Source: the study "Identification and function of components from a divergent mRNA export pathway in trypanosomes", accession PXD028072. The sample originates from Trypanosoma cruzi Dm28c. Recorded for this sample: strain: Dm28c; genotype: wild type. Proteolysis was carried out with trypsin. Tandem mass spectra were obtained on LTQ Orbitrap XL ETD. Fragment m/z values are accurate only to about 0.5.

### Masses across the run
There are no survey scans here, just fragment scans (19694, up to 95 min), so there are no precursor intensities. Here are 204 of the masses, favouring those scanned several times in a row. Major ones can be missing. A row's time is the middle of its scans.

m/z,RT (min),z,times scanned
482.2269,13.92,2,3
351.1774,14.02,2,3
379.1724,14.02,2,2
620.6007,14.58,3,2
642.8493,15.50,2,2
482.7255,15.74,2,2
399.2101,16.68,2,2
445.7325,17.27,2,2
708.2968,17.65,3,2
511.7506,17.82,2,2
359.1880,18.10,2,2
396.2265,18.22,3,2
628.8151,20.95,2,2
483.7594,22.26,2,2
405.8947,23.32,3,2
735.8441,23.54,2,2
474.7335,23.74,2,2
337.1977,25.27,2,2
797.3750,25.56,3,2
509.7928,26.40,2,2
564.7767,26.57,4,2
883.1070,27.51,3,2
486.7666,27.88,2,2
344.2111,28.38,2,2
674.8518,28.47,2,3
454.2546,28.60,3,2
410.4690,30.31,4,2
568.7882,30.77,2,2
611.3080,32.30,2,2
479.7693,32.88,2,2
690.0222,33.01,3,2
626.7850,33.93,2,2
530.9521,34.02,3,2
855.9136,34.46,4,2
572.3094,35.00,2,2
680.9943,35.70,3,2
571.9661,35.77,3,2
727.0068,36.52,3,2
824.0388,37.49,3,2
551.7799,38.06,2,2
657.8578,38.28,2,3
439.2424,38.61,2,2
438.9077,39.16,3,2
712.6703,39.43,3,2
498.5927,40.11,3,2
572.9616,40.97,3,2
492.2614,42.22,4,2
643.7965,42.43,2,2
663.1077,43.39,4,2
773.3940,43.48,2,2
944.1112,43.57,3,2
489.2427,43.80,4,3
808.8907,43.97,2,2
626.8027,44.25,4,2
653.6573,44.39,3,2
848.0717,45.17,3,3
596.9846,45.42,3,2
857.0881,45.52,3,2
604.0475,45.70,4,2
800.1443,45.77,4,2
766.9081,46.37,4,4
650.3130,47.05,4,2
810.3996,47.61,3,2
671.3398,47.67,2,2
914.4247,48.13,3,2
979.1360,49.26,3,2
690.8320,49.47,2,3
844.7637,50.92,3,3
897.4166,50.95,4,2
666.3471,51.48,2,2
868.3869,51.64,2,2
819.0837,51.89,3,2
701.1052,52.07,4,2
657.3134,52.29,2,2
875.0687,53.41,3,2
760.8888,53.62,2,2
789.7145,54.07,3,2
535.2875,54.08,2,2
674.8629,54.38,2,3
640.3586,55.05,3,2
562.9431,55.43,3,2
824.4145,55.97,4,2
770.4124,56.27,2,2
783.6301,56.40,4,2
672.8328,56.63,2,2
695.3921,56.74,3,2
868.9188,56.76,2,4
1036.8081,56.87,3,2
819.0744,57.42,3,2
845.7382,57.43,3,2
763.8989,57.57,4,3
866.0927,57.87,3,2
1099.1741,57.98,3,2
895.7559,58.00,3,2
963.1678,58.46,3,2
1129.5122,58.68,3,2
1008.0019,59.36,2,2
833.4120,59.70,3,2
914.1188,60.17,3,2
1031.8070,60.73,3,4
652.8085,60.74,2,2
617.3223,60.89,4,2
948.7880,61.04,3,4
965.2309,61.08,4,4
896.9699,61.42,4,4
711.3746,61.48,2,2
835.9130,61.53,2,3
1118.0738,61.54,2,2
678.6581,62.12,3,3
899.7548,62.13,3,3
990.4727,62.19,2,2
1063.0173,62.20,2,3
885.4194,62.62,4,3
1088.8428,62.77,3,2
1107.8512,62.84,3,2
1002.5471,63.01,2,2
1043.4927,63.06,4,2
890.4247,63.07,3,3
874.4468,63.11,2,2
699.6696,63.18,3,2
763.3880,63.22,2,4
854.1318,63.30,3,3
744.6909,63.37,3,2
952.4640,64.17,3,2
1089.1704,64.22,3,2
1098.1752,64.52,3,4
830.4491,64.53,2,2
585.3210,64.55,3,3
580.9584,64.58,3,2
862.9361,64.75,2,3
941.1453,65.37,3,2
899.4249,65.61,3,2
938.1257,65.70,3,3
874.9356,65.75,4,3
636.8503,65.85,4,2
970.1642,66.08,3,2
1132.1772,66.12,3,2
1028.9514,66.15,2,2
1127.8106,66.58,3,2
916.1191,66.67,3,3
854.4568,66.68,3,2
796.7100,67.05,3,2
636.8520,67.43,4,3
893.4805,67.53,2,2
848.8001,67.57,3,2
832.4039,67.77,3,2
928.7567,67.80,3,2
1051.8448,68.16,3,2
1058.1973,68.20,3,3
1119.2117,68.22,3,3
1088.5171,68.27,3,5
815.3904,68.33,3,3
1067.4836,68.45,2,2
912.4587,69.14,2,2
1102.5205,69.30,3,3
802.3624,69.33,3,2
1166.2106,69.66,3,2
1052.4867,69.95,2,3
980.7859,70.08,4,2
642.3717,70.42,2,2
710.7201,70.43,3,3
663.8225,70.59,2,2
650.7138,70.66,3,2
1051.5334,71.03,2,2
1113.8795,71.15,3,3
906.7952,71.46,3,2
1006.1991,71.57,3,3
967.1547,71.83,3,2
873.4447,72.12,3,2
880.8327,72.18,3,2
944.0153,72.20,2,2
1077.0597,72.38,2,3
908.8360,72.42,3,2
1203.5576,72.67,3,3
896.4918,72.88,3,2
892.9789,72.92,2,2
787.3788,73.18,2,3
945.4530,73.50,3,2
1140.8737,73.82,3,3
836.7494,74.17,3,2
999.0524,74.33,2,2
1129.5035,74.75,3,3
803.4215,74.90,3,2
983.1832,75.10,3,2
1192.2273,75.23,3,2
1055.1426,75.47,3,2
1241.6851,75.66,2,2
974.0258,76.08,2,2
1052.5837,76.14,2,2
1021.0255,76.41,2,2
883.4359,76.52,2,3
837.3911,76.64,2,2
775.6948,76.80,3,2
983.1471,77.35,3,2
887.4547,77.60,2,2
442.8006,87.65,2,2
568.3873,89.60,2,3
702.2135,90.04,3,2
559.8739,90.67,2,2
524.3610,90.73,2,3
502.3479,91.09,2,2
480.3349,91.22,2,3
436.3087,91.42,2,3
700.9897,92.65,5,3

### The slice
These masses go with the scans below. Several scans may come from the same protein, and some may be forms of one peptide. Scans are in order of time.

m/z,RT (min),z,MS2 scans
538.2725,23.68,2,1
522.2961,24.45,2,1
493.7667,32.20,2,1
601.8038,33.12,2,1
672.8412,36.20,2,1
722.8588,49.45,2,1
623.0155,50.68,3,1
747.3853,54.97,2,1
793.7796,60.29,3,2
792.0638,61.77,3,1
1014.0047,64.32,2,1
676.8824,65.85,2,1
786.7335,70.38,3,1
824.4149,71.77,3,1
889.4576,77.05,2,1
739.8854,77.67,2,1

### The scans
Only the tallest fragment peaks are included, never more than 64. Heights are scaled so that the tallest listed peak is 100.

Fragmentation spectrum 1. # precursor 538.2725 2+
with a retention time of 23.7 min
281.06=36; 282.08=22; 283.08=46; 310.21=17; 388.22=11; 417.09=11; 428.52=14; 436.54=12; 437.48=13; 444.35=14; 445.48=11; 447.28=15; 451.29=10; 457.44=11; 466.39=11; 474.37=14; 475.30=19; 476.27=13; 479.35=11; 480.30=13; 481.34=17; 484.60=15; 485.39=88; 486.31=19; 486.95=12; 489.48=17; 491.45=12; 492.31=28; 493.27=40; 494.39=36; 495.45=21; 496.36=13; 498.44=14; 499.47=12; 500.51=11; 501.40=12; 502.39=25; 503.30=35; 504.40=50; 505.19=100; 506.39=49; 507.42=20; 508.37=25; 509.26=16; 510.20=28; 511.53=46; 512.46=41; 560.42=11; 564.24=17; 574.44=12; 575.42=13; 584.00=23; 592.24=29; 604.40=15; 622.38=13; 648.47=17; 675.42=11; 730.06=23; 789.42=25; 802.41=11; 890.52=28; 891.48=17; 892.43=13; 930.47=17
Interpretation: GQTNDATQIK
Chance of being right: 80%
Alternative assignments: other, probability 20%
Protein: Nuclear pore protein (TCDM_08273, V5BCK1), if the peptide is right
Annotation:
281.06  y(5)++
890.52  y(8)
789.42  y(7)
489.48  y(4)
891.48  y(8) isotope
560.42  y(5)
675.42  y(6)
388.22  y(3)

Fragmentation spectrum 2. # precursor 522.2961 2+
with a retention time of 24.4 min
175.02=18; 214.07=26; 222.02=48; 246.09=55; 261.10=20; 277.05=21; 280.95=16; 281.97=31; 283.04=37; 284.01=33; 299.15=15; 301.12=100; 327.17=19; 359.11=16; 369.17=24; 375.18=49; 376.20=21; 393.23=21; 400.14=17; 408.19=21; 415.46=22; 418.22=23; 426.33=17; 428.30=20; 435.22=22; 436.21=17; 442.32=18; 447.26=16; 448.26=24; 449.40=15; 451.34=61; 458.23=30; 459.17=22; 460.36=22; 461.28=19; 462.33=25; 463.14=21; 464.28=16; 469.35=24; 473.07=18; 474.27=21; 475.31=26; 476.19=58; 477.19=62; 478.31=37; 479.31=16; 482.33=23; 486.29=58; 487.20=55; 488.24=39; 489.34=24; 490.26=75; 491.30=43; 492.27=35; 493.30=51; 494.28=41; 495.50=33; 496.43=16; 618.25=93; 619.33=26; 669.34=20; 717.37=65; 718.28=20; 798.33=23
Interpretation: AAALVKDEAR
Chance of being right: 99%
Protein: Nuclear pore protein (TCDM_08273, V5BCK1)
Annotation:
618.25  y(5)
490.26  y(4)
717.37  y(6)
451.34  y(8)++
246.09  y(2)
375.18  y(3)
619.33  y(5) isotope
214.07  b(3)
798.33  b(8)
408.19  b(5)-H2O
718.28  y(6) isotope
669.34  b(7)
327.17  b(4)
175.02  y(1)
426.33  b(5)
299.15  a(4)

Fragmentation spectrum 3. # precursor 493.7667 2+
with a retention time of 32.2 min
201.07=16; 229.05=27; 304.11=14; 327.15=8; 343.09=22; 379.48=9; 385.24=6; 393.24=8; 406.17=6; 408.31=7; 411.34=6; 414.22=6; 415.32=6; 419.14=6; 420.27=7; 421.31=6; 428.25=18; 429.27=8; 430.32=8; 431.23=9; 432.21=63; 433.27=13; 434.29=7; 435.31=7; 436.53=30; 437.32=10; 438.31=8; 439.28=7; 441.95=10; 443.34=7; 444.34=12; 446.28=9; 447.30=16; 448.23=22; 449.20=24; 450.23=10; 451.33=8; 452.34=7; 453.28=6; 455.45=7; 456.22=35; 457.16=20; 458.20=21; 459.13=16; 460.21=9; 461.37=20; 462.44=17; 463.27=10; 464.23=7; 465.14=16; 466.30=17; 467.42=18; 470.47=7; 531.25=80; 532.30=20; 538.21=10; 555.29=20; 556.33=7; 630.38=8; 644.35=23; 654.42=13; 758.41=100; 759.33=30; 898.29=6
Interpretation: VENLVQER
Chance of being right: 99%
Protein: Nuclear pore protein (TCDM_08273, V5BCK1)
Annotation:
758.41  y(6)
531.25  y(4)
432.21  y(3)
456.22  b(4)
759.33  y(6) isotope
229.05  b(2)
644.35  y(5)
343.09  b(3)
532.30  y(4) isotope
555.29  b(5)
428.25  a(4)
201.07  a(2)
304.11  y(2)
433.27  y(3) isotope
444.34  y(7)++
538.21  b(5)-NH3
556.33  b(5) isotope
414.22  y(3)-H2O

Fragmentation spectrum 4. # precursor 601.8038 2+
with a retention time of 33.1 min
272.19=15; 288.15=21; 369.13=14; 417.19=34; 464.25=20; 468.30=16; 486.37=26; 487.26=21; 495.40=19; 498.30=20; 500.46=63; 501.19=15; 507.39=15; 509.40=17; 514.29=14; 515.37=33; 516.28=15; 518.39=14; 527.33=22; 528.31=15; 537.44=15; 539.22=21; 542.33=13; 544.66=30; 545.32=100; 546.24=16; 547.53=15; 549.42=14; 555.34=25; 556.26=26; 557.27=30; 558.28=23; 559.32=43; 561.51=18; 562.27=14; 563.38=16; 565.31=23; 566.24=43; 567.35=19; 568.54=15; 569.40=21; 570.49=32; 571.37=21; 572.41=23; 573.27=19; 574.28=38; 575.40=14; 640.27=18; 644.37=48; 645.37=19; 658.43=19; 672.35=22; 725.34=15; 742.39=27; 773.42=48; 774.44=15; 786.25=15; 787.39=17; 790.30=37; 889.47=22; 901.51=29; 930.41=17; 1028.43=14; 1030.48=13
Interpretation: ATEQEVQELR
Chance of being right: 99%
Protein: Methionine aminopeptidase 2 (TCDM_05592, V5BMW9)
Annotation:
545.32  y(4)
773.42  y(6)
644.37  y(5)
566.24  y(9)++
559.32  b(5)
417.19  y(3)
901.51  y(7)
527.33  y(4)-H2O
288.15  y(2)
645.37  y(5) isotope
658.43  b(6)
640.27  b(6)-H2O
546.24  y(4) isotope
774.44  y(6) isotope
1028.43  b(9)
1030.48  y(8)

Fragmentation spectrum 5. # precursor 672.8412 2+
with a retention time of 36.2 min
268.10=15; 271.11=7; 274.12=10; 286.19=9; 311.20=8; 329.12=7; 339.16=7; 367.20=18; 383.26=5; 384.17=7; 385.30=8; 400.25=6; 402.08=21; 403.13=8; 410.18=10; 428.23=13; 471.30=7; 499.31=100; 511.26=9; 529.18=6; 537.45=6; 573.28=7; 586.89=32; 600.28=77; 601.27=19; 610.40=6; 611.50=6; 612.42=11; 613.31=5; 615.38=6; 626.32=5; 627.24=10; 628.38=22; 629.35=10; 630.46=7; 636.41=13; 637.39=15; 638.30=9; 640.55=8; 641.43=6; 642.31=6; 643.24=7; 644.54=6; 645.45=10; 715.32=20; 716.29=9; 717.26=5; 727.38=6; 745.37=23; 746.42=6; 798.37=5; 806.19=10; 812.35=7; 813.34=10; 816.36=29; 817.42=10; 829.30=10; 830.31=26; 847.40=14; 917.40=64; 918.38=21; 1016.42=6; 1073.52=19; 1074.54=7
Interpretation: TAVGVTTDPGGDVR
Chance of being right: 99%
Protein: Nuclear pore protein (TCDM_08273, V5BCK1)
Annotation:
600.28  y(6)
917.40  y(9)
586.89  y(12)++
816.36  y(8)
745.37  b(8)
918.38  y(9) isotope
715.32  y(7)
1073.52  y(11)
601.27  y(6) isotope
428.23  b(5)
274.12  y(2)
817.42  y(8) isotope
410.18  b(5)-H2O
511.26  b(6)-H2O
716.29  y(7) isotope
311.20  b(4)-H2O
329.12  b(4)
1074.54  y(11) isotope
529.18  b(6)
727.38  b(8)-H2O
400.25  a(5)
1016.42  y(10)
746.42  b(8) isotope
798.37  y(8)-H2O

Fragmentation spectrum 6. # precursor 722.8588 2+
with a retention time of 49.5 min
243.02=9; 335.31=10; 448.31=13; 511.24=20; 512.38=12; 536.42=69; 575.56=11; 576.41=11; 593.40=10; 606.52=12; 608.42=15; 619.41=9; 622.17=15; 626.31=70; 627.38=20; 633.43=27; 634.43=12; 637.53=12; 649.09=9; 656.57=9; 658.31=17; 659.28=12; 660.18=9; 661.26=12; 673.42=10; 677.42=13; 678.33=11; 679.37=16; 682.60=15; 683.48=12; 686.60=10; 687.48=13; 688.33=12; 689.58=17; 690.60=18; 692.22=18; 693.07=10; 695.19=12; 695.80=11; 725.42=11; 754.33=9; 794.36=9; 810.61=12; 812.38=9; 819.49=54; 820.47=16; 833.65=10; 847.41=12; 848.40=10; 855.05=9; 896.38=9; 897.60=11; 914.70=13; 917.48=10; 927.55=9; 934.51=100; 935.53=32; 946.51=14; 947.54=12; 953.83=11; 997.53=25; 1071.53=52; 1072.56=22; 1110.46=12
Interpretation: (ac)-SMLHDVSGGALTSK
Chance of being right: 99%
Protein: Nuclear pore protein (TCDM_08273, V5BCK1)
Annotation:
934.51  y(10)
626.31  b(5)
536.42  y(11)++
819.49  y(9)
1071.53  y(11)
935.53  y(10) isotope
633.43  y(7)
997.53  b(10)
1072.56  y(11) isotope
627.38  b(5) isotope
511.24  b(4)
820.47  y(9) isotope
448.31  y(4)
634.43  y(7) isotope
1110.46  b(11)
576.41  y(6)
725.42  b(6)
335.31  y(3)
917.48  y(10)-NH3
794.36  b(7)-H2O
243.02  b(2)-H2O
812.38  b(7)

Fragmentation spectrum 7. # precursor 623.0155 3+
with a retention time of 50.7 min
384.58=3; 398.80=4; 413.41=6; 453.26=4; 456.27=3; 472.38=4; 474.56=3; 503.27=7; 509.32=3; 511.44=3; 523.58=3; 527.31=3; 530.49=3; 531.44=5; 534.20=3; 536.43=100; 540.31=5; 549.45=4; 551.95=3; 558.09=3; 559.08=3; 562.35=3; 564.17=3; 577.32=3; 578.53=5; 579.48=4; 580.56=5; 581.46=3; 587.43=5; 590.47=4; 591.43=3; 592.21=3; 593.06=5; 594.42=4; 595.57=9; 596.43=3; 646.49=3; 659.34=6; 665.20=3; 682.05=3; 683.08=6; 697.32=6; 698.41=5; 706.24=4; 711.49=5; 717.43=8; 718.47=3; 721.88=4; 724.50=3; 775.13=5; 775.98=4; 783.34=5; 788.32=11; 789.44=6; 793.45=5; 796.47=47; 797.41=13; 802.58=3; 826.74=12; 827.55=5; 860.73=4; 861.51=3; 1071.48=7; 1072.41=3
Interpretation: KPNLPFVPGEEGVGTVVK
Chance of being right: 90%
Protein: Quinone oxidoreductase (TCDM_00376, V5BXF0)
Annotation:
536.43  y(11)++
796.47  b(7)
797.41  b(7) isotope
788.32  y(8)
595.57  b(11)-H2O++
503.27  y(5)
1071.48  y(11)
789.44  y(8) isotope
697.32  b(6)
453.26  b(4)
1072.41  y(11) isotope

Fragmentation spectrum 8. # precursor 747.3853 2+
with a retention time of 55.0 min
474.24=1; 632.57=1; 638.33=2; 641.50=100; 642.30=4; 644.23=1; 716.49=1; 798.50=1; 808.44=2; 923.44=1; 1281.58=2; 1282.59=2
Interpretation: LVPGGFDAVYDGVGK
Chance of being right: 90%
Protein: Quinone oxidoreductase (TCDM_00376, V5BXF0)
Annotation:
641.50  y(13)++
1281.58  y(13)
638.33  y(6)
1282.59  y(13) isotope

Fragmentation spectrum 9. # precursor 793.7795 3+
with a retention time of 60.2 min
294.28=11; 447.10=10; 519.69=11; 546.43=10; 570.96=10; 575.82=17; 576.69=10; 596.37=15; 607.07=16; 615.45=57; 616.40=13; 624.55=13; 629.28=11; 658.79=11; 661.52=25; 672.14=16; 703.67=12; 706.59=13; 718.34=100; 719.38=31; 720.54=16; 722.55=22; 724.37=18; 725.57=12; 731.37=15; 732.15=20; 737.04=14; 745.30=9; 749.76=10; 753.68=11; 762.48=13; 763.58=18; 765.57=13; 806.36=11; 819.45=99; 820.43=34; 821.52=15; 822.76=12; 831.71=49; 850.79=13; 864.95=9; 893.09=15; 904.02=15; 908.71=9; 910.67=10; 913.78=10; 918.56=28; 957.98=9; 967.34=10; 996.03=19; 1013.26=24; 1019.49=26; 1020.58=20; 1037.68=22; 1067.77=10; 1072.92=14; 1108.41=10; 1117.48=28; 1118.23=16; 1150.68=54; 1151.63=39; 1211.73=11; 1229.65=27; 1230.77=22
Interpretation: LLQQLQANQLPLTVTGDVGTAAK
Chance of being right: 99%
Protein: Nuclear pore protein (TCDM_08273, V5BCK1)
Annotation:
718.34  y(8)
819.45  y(9)
615.45  y(13)++
1150.68  b(10)
831.71  b(15)++
1151.63  b(10) isotope
820.43  y(9) isotope
719.38  y(8) isotope
918.56  y(10)
1117.48  b(22)++
1229.65  y(13)
1019.49  y(11) or b(9)-H2O
661.52  y(7)
1013.26  y(20)++
1230.77  y(13) isotope
1037.68  b(9)
722.55  b(13)-H2O++
724.37  b(6)
672.14  y(14)++ or b(12)-H2O++
596.37  b(5)
731.37  b(13)++
624.55  b(11)++
447.10  y(5)
546.43  y(6)
967.34  b(18)++
908.71  b(17)-H2O++

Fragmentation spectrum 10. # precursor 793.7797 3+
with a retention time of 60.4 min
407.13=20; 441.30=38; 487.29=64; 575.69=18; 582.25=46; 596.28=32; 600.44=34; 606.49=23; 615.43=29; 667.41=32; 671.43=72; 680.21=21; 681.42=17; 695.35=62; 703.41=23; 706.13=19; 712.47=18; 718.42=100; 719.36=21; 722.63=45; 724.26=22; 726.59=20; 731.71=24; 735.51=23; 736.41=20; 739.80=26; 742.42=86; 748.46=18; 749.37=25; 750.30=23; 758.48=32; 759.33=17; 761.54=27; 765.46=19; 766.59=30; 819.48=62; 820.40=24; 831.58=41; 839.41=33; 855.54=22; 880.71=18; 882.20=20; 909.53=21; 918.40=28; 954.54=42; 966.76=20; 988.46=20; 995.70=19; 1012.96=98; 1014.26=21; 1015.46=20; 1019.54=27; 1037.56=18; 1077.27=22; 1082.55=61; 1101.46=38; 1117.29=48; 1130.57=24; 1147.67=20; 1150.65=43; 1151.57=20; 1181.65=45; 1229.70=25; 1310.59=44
The same precursor as scan 9 and at about the same time. Recurring here: scan 9's b(13)++, b(15)++, b(22)++, y(8), y(9), y(10), y(13) and y(20)++.
Interpretation: LLQQLQANQLPLTVTGDVGTAAK
Chance of being right: 99%
Protein: Nuclear pore protein (TCDM_08273, V5BCK1)
Annotation:
718.42  y(8)
1012.96  y(20)++
819.48  y(9)
1117.29  b(22)++
722.63  b(13)-H2O++
1150.65  b(10)
831.58  b(15)++
596.28  b(5)
615.43  y(13)++ or b(11)-H2O++
918.40  y(10)
1019.54  y(11) or b(9)-H2O
1229.70  y(13)
731.71  b(13)++
820.40  y(9) isotope
1077.27  y(21)++
724.26  b(6)
719.36  y(8) isotope
909.53  b(8)
1151.57  b(10) isotope
995.70  b(19)++
1037.56  b(9)

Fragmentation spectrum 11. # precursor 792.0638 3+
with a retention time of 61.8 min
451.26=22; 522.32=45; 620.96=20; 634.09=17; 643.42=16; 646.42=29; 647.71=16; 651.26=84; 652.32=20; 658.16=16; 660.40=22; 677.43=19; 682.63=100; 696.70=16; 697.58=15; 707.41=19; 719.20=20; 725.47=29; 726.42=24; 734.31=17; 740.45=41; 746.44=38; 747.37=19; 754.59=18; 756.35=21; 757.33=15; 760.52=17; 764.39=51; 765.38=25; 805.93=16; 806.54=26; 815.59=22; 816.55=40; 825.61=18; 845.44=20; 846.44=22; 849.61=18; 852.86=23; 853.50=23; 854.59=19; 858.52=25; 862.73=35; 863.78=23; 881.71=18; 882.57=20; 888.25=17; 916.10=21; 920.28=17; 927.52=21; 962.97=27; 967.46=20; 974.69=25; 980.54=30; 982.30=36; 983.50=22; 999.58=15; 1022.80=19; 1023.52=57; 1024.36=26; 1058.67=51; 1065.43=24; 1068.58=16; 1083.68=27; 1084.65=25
Interpretation: VGGDGILLQETPSTELLEAM(ox)ER
Chance of being right: 90%
Protein: Nuclear pore protein (TCDM_08273, V5BCK1)
Annotation:
651.26  y(5)
1023.52  y(18)++
764.39  y(6)
522.32  y(4)
740.45  b(15)-H2O++
982.30  b(10)
862.73  b(17)++
725.47  b(8)
646.42  y(11)++
1083.68  b(11)
765.38  y(6) isotope
853.50  b(9)
983.50  b(10) isotope
451.26  y(3)
652.32  y(5) isotope
707.41  b(8)-H2O
805.93  b(16)++

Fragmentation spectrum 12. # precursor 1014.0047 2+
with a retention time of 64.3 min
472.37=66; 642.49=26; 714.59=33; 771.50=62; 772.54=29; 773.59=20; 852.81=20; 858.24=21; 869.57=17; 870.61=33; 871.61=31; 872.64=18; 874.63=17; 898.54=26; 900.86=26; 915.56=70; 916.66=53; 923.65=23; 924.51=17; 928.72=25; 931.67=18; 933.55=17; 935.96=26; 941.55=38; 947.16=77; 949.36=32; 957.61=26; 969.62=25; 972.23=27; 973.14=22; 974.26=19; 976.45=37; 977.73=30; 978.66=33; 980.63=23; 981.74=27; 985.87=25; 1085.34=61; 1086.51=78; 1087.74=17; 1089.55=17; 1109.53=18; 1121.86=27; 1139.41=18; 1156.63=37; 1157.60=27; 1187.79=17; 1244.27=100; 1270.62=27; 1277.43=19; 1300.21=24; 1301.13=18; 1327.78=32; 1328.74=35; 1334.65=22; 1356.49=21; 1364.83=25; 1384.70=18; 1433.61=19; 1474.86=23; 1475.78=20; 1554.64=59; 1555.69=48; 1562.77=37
Interpretation: GFM(ox)ISFGN(deam)ASGAVEAVSPLR
Chance of being right: 85%
Alternative assignments: other, probability 15%
Protein: Quinone oxidoreductase (TCDM_00376, V5BXF0)
Annotation:
1086.51  b(11)
472.37  y(4)
771.50  y(7)
941.55  y(9)
1156.63  y(12)
1562.77  y(16)
1328.74  y(14)
870.61  y(8)
772.54  y(7) isotope
642.49  y(6)
923.65  y(9)-H2O
980.63  y(10)-H2O
1475.78  y(15)

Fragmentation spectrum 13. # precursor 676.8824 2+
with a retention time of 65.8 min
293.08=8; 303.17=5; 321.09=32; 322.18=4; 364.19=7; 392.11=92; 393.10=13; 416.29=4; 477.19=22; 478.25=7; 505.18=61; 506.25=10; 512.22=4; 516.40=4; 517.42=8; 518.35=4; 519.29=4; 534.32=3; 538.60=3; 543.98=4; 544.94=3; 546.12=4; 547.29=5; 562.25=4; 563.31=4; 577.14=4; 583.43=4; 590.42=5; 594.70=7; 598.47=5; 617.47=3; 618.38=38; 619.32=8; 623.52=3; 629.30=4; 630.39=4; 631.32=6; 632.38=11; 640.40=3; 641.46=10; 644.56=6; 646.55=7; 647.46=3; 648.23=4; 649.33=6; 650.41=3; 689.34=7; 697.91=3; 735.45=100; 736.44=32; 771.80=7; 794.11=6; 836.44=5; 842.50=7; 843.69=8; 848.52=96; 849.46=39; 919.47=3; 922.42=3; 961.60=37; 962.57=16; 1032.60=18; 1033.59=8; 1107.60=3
Interpretation: unknown

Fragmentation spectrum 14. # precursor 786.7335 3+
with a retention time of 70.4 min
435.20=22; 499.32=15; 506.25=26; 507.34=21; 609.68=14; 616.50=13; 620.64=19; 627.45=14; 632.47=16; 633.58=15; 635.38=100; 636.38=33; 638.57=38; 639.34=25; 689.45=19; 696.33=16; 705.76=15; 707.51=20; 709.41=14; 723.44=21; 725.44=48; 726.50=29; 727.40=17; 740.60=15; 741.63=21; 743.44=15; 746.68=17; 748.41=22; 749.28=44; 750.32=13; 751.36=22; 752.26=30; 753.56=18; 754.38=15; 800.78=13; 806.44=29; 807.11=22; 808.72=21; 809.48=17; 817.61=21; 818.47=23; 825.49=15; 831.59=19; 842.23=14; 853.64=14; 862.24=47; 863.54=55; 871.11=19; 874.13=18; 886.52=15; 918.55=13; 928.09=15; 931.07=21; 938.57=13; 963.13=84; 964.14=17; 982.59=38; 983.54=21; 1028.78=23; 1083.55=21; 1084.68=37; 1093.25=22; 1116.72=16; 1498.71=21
Relative to scan 11, this peptide measures about 15.99 Da lighter. Recurring here: that scan's b(8), b(10) and b(17)++. Moved by the same mass, divided by the ion's charge: scan 11's y(3) to 435.20, y(4) to 506.25, y(5) to 635.38, y(6) to 748.41, y(11)++ to 638.57.
Interpretation: VGGDGILLQETPSTELLEAMER
Chance of being right: 90%
Protein: Nuclear pore protein (TCDM_08273, V5BCK1)
Annotation:
635.38  y(5)
725.44  b(8)
862.24  b(17)++
749.28  b(15)++
638.57  y(11)++
982.59  b(10)
636.38  y(5) isotope
726.50  b(8) isotope
506.25  y(4)
435.20  y(3)
748.41  y(6)
817.61  y(14)++
983.54  b(10) isotope
1083.55  b(11) or b(21)-H2O++
707.51  b(8)-H2O
874.13  y(15)++
753.56  y(13)++
740.60  b(15)-H2O++
825.49  a(9)
499.32  b(6)
853.64  b(17)-H2O++ or b(9)

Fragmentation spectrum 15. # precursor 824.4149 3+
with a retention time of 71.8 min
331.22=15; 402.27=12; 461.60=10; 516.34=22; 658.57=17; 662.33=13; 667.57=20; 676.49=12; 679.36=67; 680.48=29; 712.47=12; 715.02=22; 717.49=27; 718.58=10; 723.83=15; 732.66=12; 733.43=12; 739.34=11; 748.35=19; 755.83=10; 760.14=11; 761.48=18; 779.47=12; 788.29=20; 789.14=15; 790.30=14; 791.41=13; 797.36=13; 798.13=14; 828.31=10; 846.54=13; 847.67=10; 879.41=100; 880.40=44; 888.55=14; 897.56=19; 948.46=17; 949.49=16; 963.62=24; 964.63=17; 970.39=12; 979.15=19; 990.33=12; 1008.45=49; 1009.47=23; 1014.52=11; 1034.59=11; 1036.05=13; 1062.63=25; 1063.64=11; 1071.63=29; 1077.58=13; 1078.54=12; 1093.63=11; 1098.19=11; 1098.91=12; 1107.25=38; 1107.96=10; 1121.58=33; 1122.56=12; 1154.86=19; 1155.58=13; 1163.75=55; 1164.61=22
Interpretation: unassigned

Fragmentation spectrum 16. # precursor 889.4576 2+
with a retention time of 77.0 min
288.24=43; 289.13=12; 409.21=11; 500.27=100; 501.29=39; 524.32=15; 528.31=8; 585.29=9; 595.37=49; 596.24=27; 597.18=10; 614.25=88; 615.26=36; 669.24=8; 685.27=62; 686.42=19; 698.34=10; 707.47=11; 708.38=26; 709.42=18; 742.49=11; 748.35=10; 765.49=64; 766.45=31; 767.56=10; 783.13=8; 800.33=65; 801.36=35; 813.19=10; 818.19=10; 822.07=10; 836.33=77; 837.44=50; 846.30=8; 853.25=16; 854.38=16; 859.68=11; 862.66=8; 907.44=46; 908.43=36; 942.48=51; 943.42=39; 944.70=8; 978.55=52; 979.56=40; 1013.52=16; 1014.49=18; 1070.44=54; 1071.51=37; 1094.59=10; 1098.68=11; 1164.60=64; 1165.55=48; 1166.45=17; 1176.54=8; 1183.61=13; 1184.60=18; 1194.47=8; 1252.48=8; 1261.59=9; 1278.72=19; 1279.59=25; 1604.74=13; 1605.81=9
Interpretation: (pyro)-QAILDALGAAADANPDIR
Chance of being right: 99%
Protein: Importin 1 (TCDM_03362, V5BTG7)
Annotation:
500.27  y(4)
614.25  y(5)
836.33  b(9)
800.33  y(7)
1164.60  b(13)
765.49  b(8)
685.27  y(6)
1070.44  y(11)
978.55  b(11)
942.48  y(9)
837.44  b(9) isotope
595.37  b(6)
1165.55  b(13) isotope
907.44  b(10)
288.24  y(2)
979.56  b(11) isotope
501.29  y(4) isotope
943.42  y(9) isotope
1071.51  y(11) isotope
615.26  y(5) isotope
801.36  y(7) isotope
766.45  b(8) isotope
708.38  b(7)
686.42  y(6) isotope
1278.72  b(14)
1013.52  y(10)
524.32  b(5)
1183.61  y(12)
409.21  b(4)
748.35  b(8)-NH3
1261.59  b(14)-NH3

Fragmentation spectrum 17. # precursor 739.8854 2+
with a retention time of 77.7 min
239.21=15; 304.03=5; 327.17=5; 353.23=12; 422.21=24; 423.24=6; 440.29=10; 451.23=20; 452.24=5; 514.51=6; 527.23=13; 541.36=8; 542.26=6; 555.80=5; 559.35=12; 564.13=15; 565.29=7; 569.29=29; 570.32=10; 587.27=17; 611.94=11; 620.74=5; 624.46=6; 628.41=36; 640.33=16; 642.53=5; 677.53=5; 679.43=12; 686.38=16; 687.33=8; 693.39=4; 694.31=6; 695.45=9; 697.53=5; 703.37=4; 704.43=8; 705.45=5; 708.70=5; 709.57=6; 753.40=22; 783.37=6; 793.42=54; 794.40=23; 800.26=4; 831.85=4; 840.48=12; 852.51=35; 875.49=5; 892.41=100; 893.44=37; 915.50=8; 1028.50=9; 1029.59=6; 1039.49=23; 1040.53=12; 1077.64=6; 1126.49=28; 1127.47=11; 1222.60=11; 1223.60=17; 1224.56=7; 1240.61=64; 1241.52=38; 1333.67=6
Interpretation: unidentified

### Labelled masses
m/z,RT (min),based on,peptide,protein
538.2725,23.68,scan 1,GQTNDATQIK (uncertain),"Nuclear pore protein (V5BCK1), if the peptide is right"
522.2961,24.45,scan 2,AAALVKDEAR,Nuclear pore protein (V5BCK1)
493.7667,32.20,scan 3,VENLVQER,Nuclear pore protein (V5BCK1)
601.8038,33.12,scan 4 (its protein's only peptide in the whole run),ATEQEVQELR,Methionine aminopeptidase 2 (V5BMW9) (rests on one peptide)
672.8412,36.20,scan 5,TAVGVTTDPGGDVR,Nuclear pore protein (V5BCK1)
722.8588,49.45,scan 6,(ac)-SMLHDVSGGALTSK,Nuclear pore protein (V5BCK1)
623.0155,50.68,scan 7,KPNLPFVPGEEGVGTVVK,Quinone oxidoreductase (V5BXF0)
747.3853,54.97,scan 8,LVPGGFDAVYDGVGK,Quinone oxidoreductase (V5BXF0)
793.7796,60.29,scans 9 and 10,LLQQLQANQLPLTVTGDVGTAAK,Nuclear pore protein (V5BCK1)
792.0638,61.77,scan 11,VGGDGILLQETPSTELLEAM(ox)ER,Nuclear pore protein (V5BCK1)
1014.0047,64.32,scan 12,GFM(ox)ISFGN(deam)ASGAVEAVSPLR,Quinone oxidoreductase (V5BXF0)
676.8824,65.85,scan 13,not assigned,-
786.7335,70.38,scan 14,VGGDGILLQETPSTELLEAMER,Nuclear pore protein (V5BCK1)
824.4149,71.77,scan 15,not assigned,-
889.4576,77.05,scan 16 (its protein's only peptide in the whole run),(pyro)-QAILDALGAAADANPDIR,Importin 1 (V5BTG7) (rests on one peptide)
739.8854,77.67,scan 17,not assigned,-

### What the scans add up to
- Scans 2, 3, 5, 6, 9, 10, 11 and 14: 6 peptides of Nuclear pore protein (TCDM_08273, V5BCK1). These scans cover residues 2-15, 20-33, 107-129, 170-177, 629-650 and 674-683 of its 861 residues. Scan 1 may belong here too.
- Scans 7, 8 and 12: 3 peptides of Quinone oxidoreductase (TCDM_00376, V5BXF0). These scans cover residues 57-74, 209-223 and 237-256 of its 334 residues.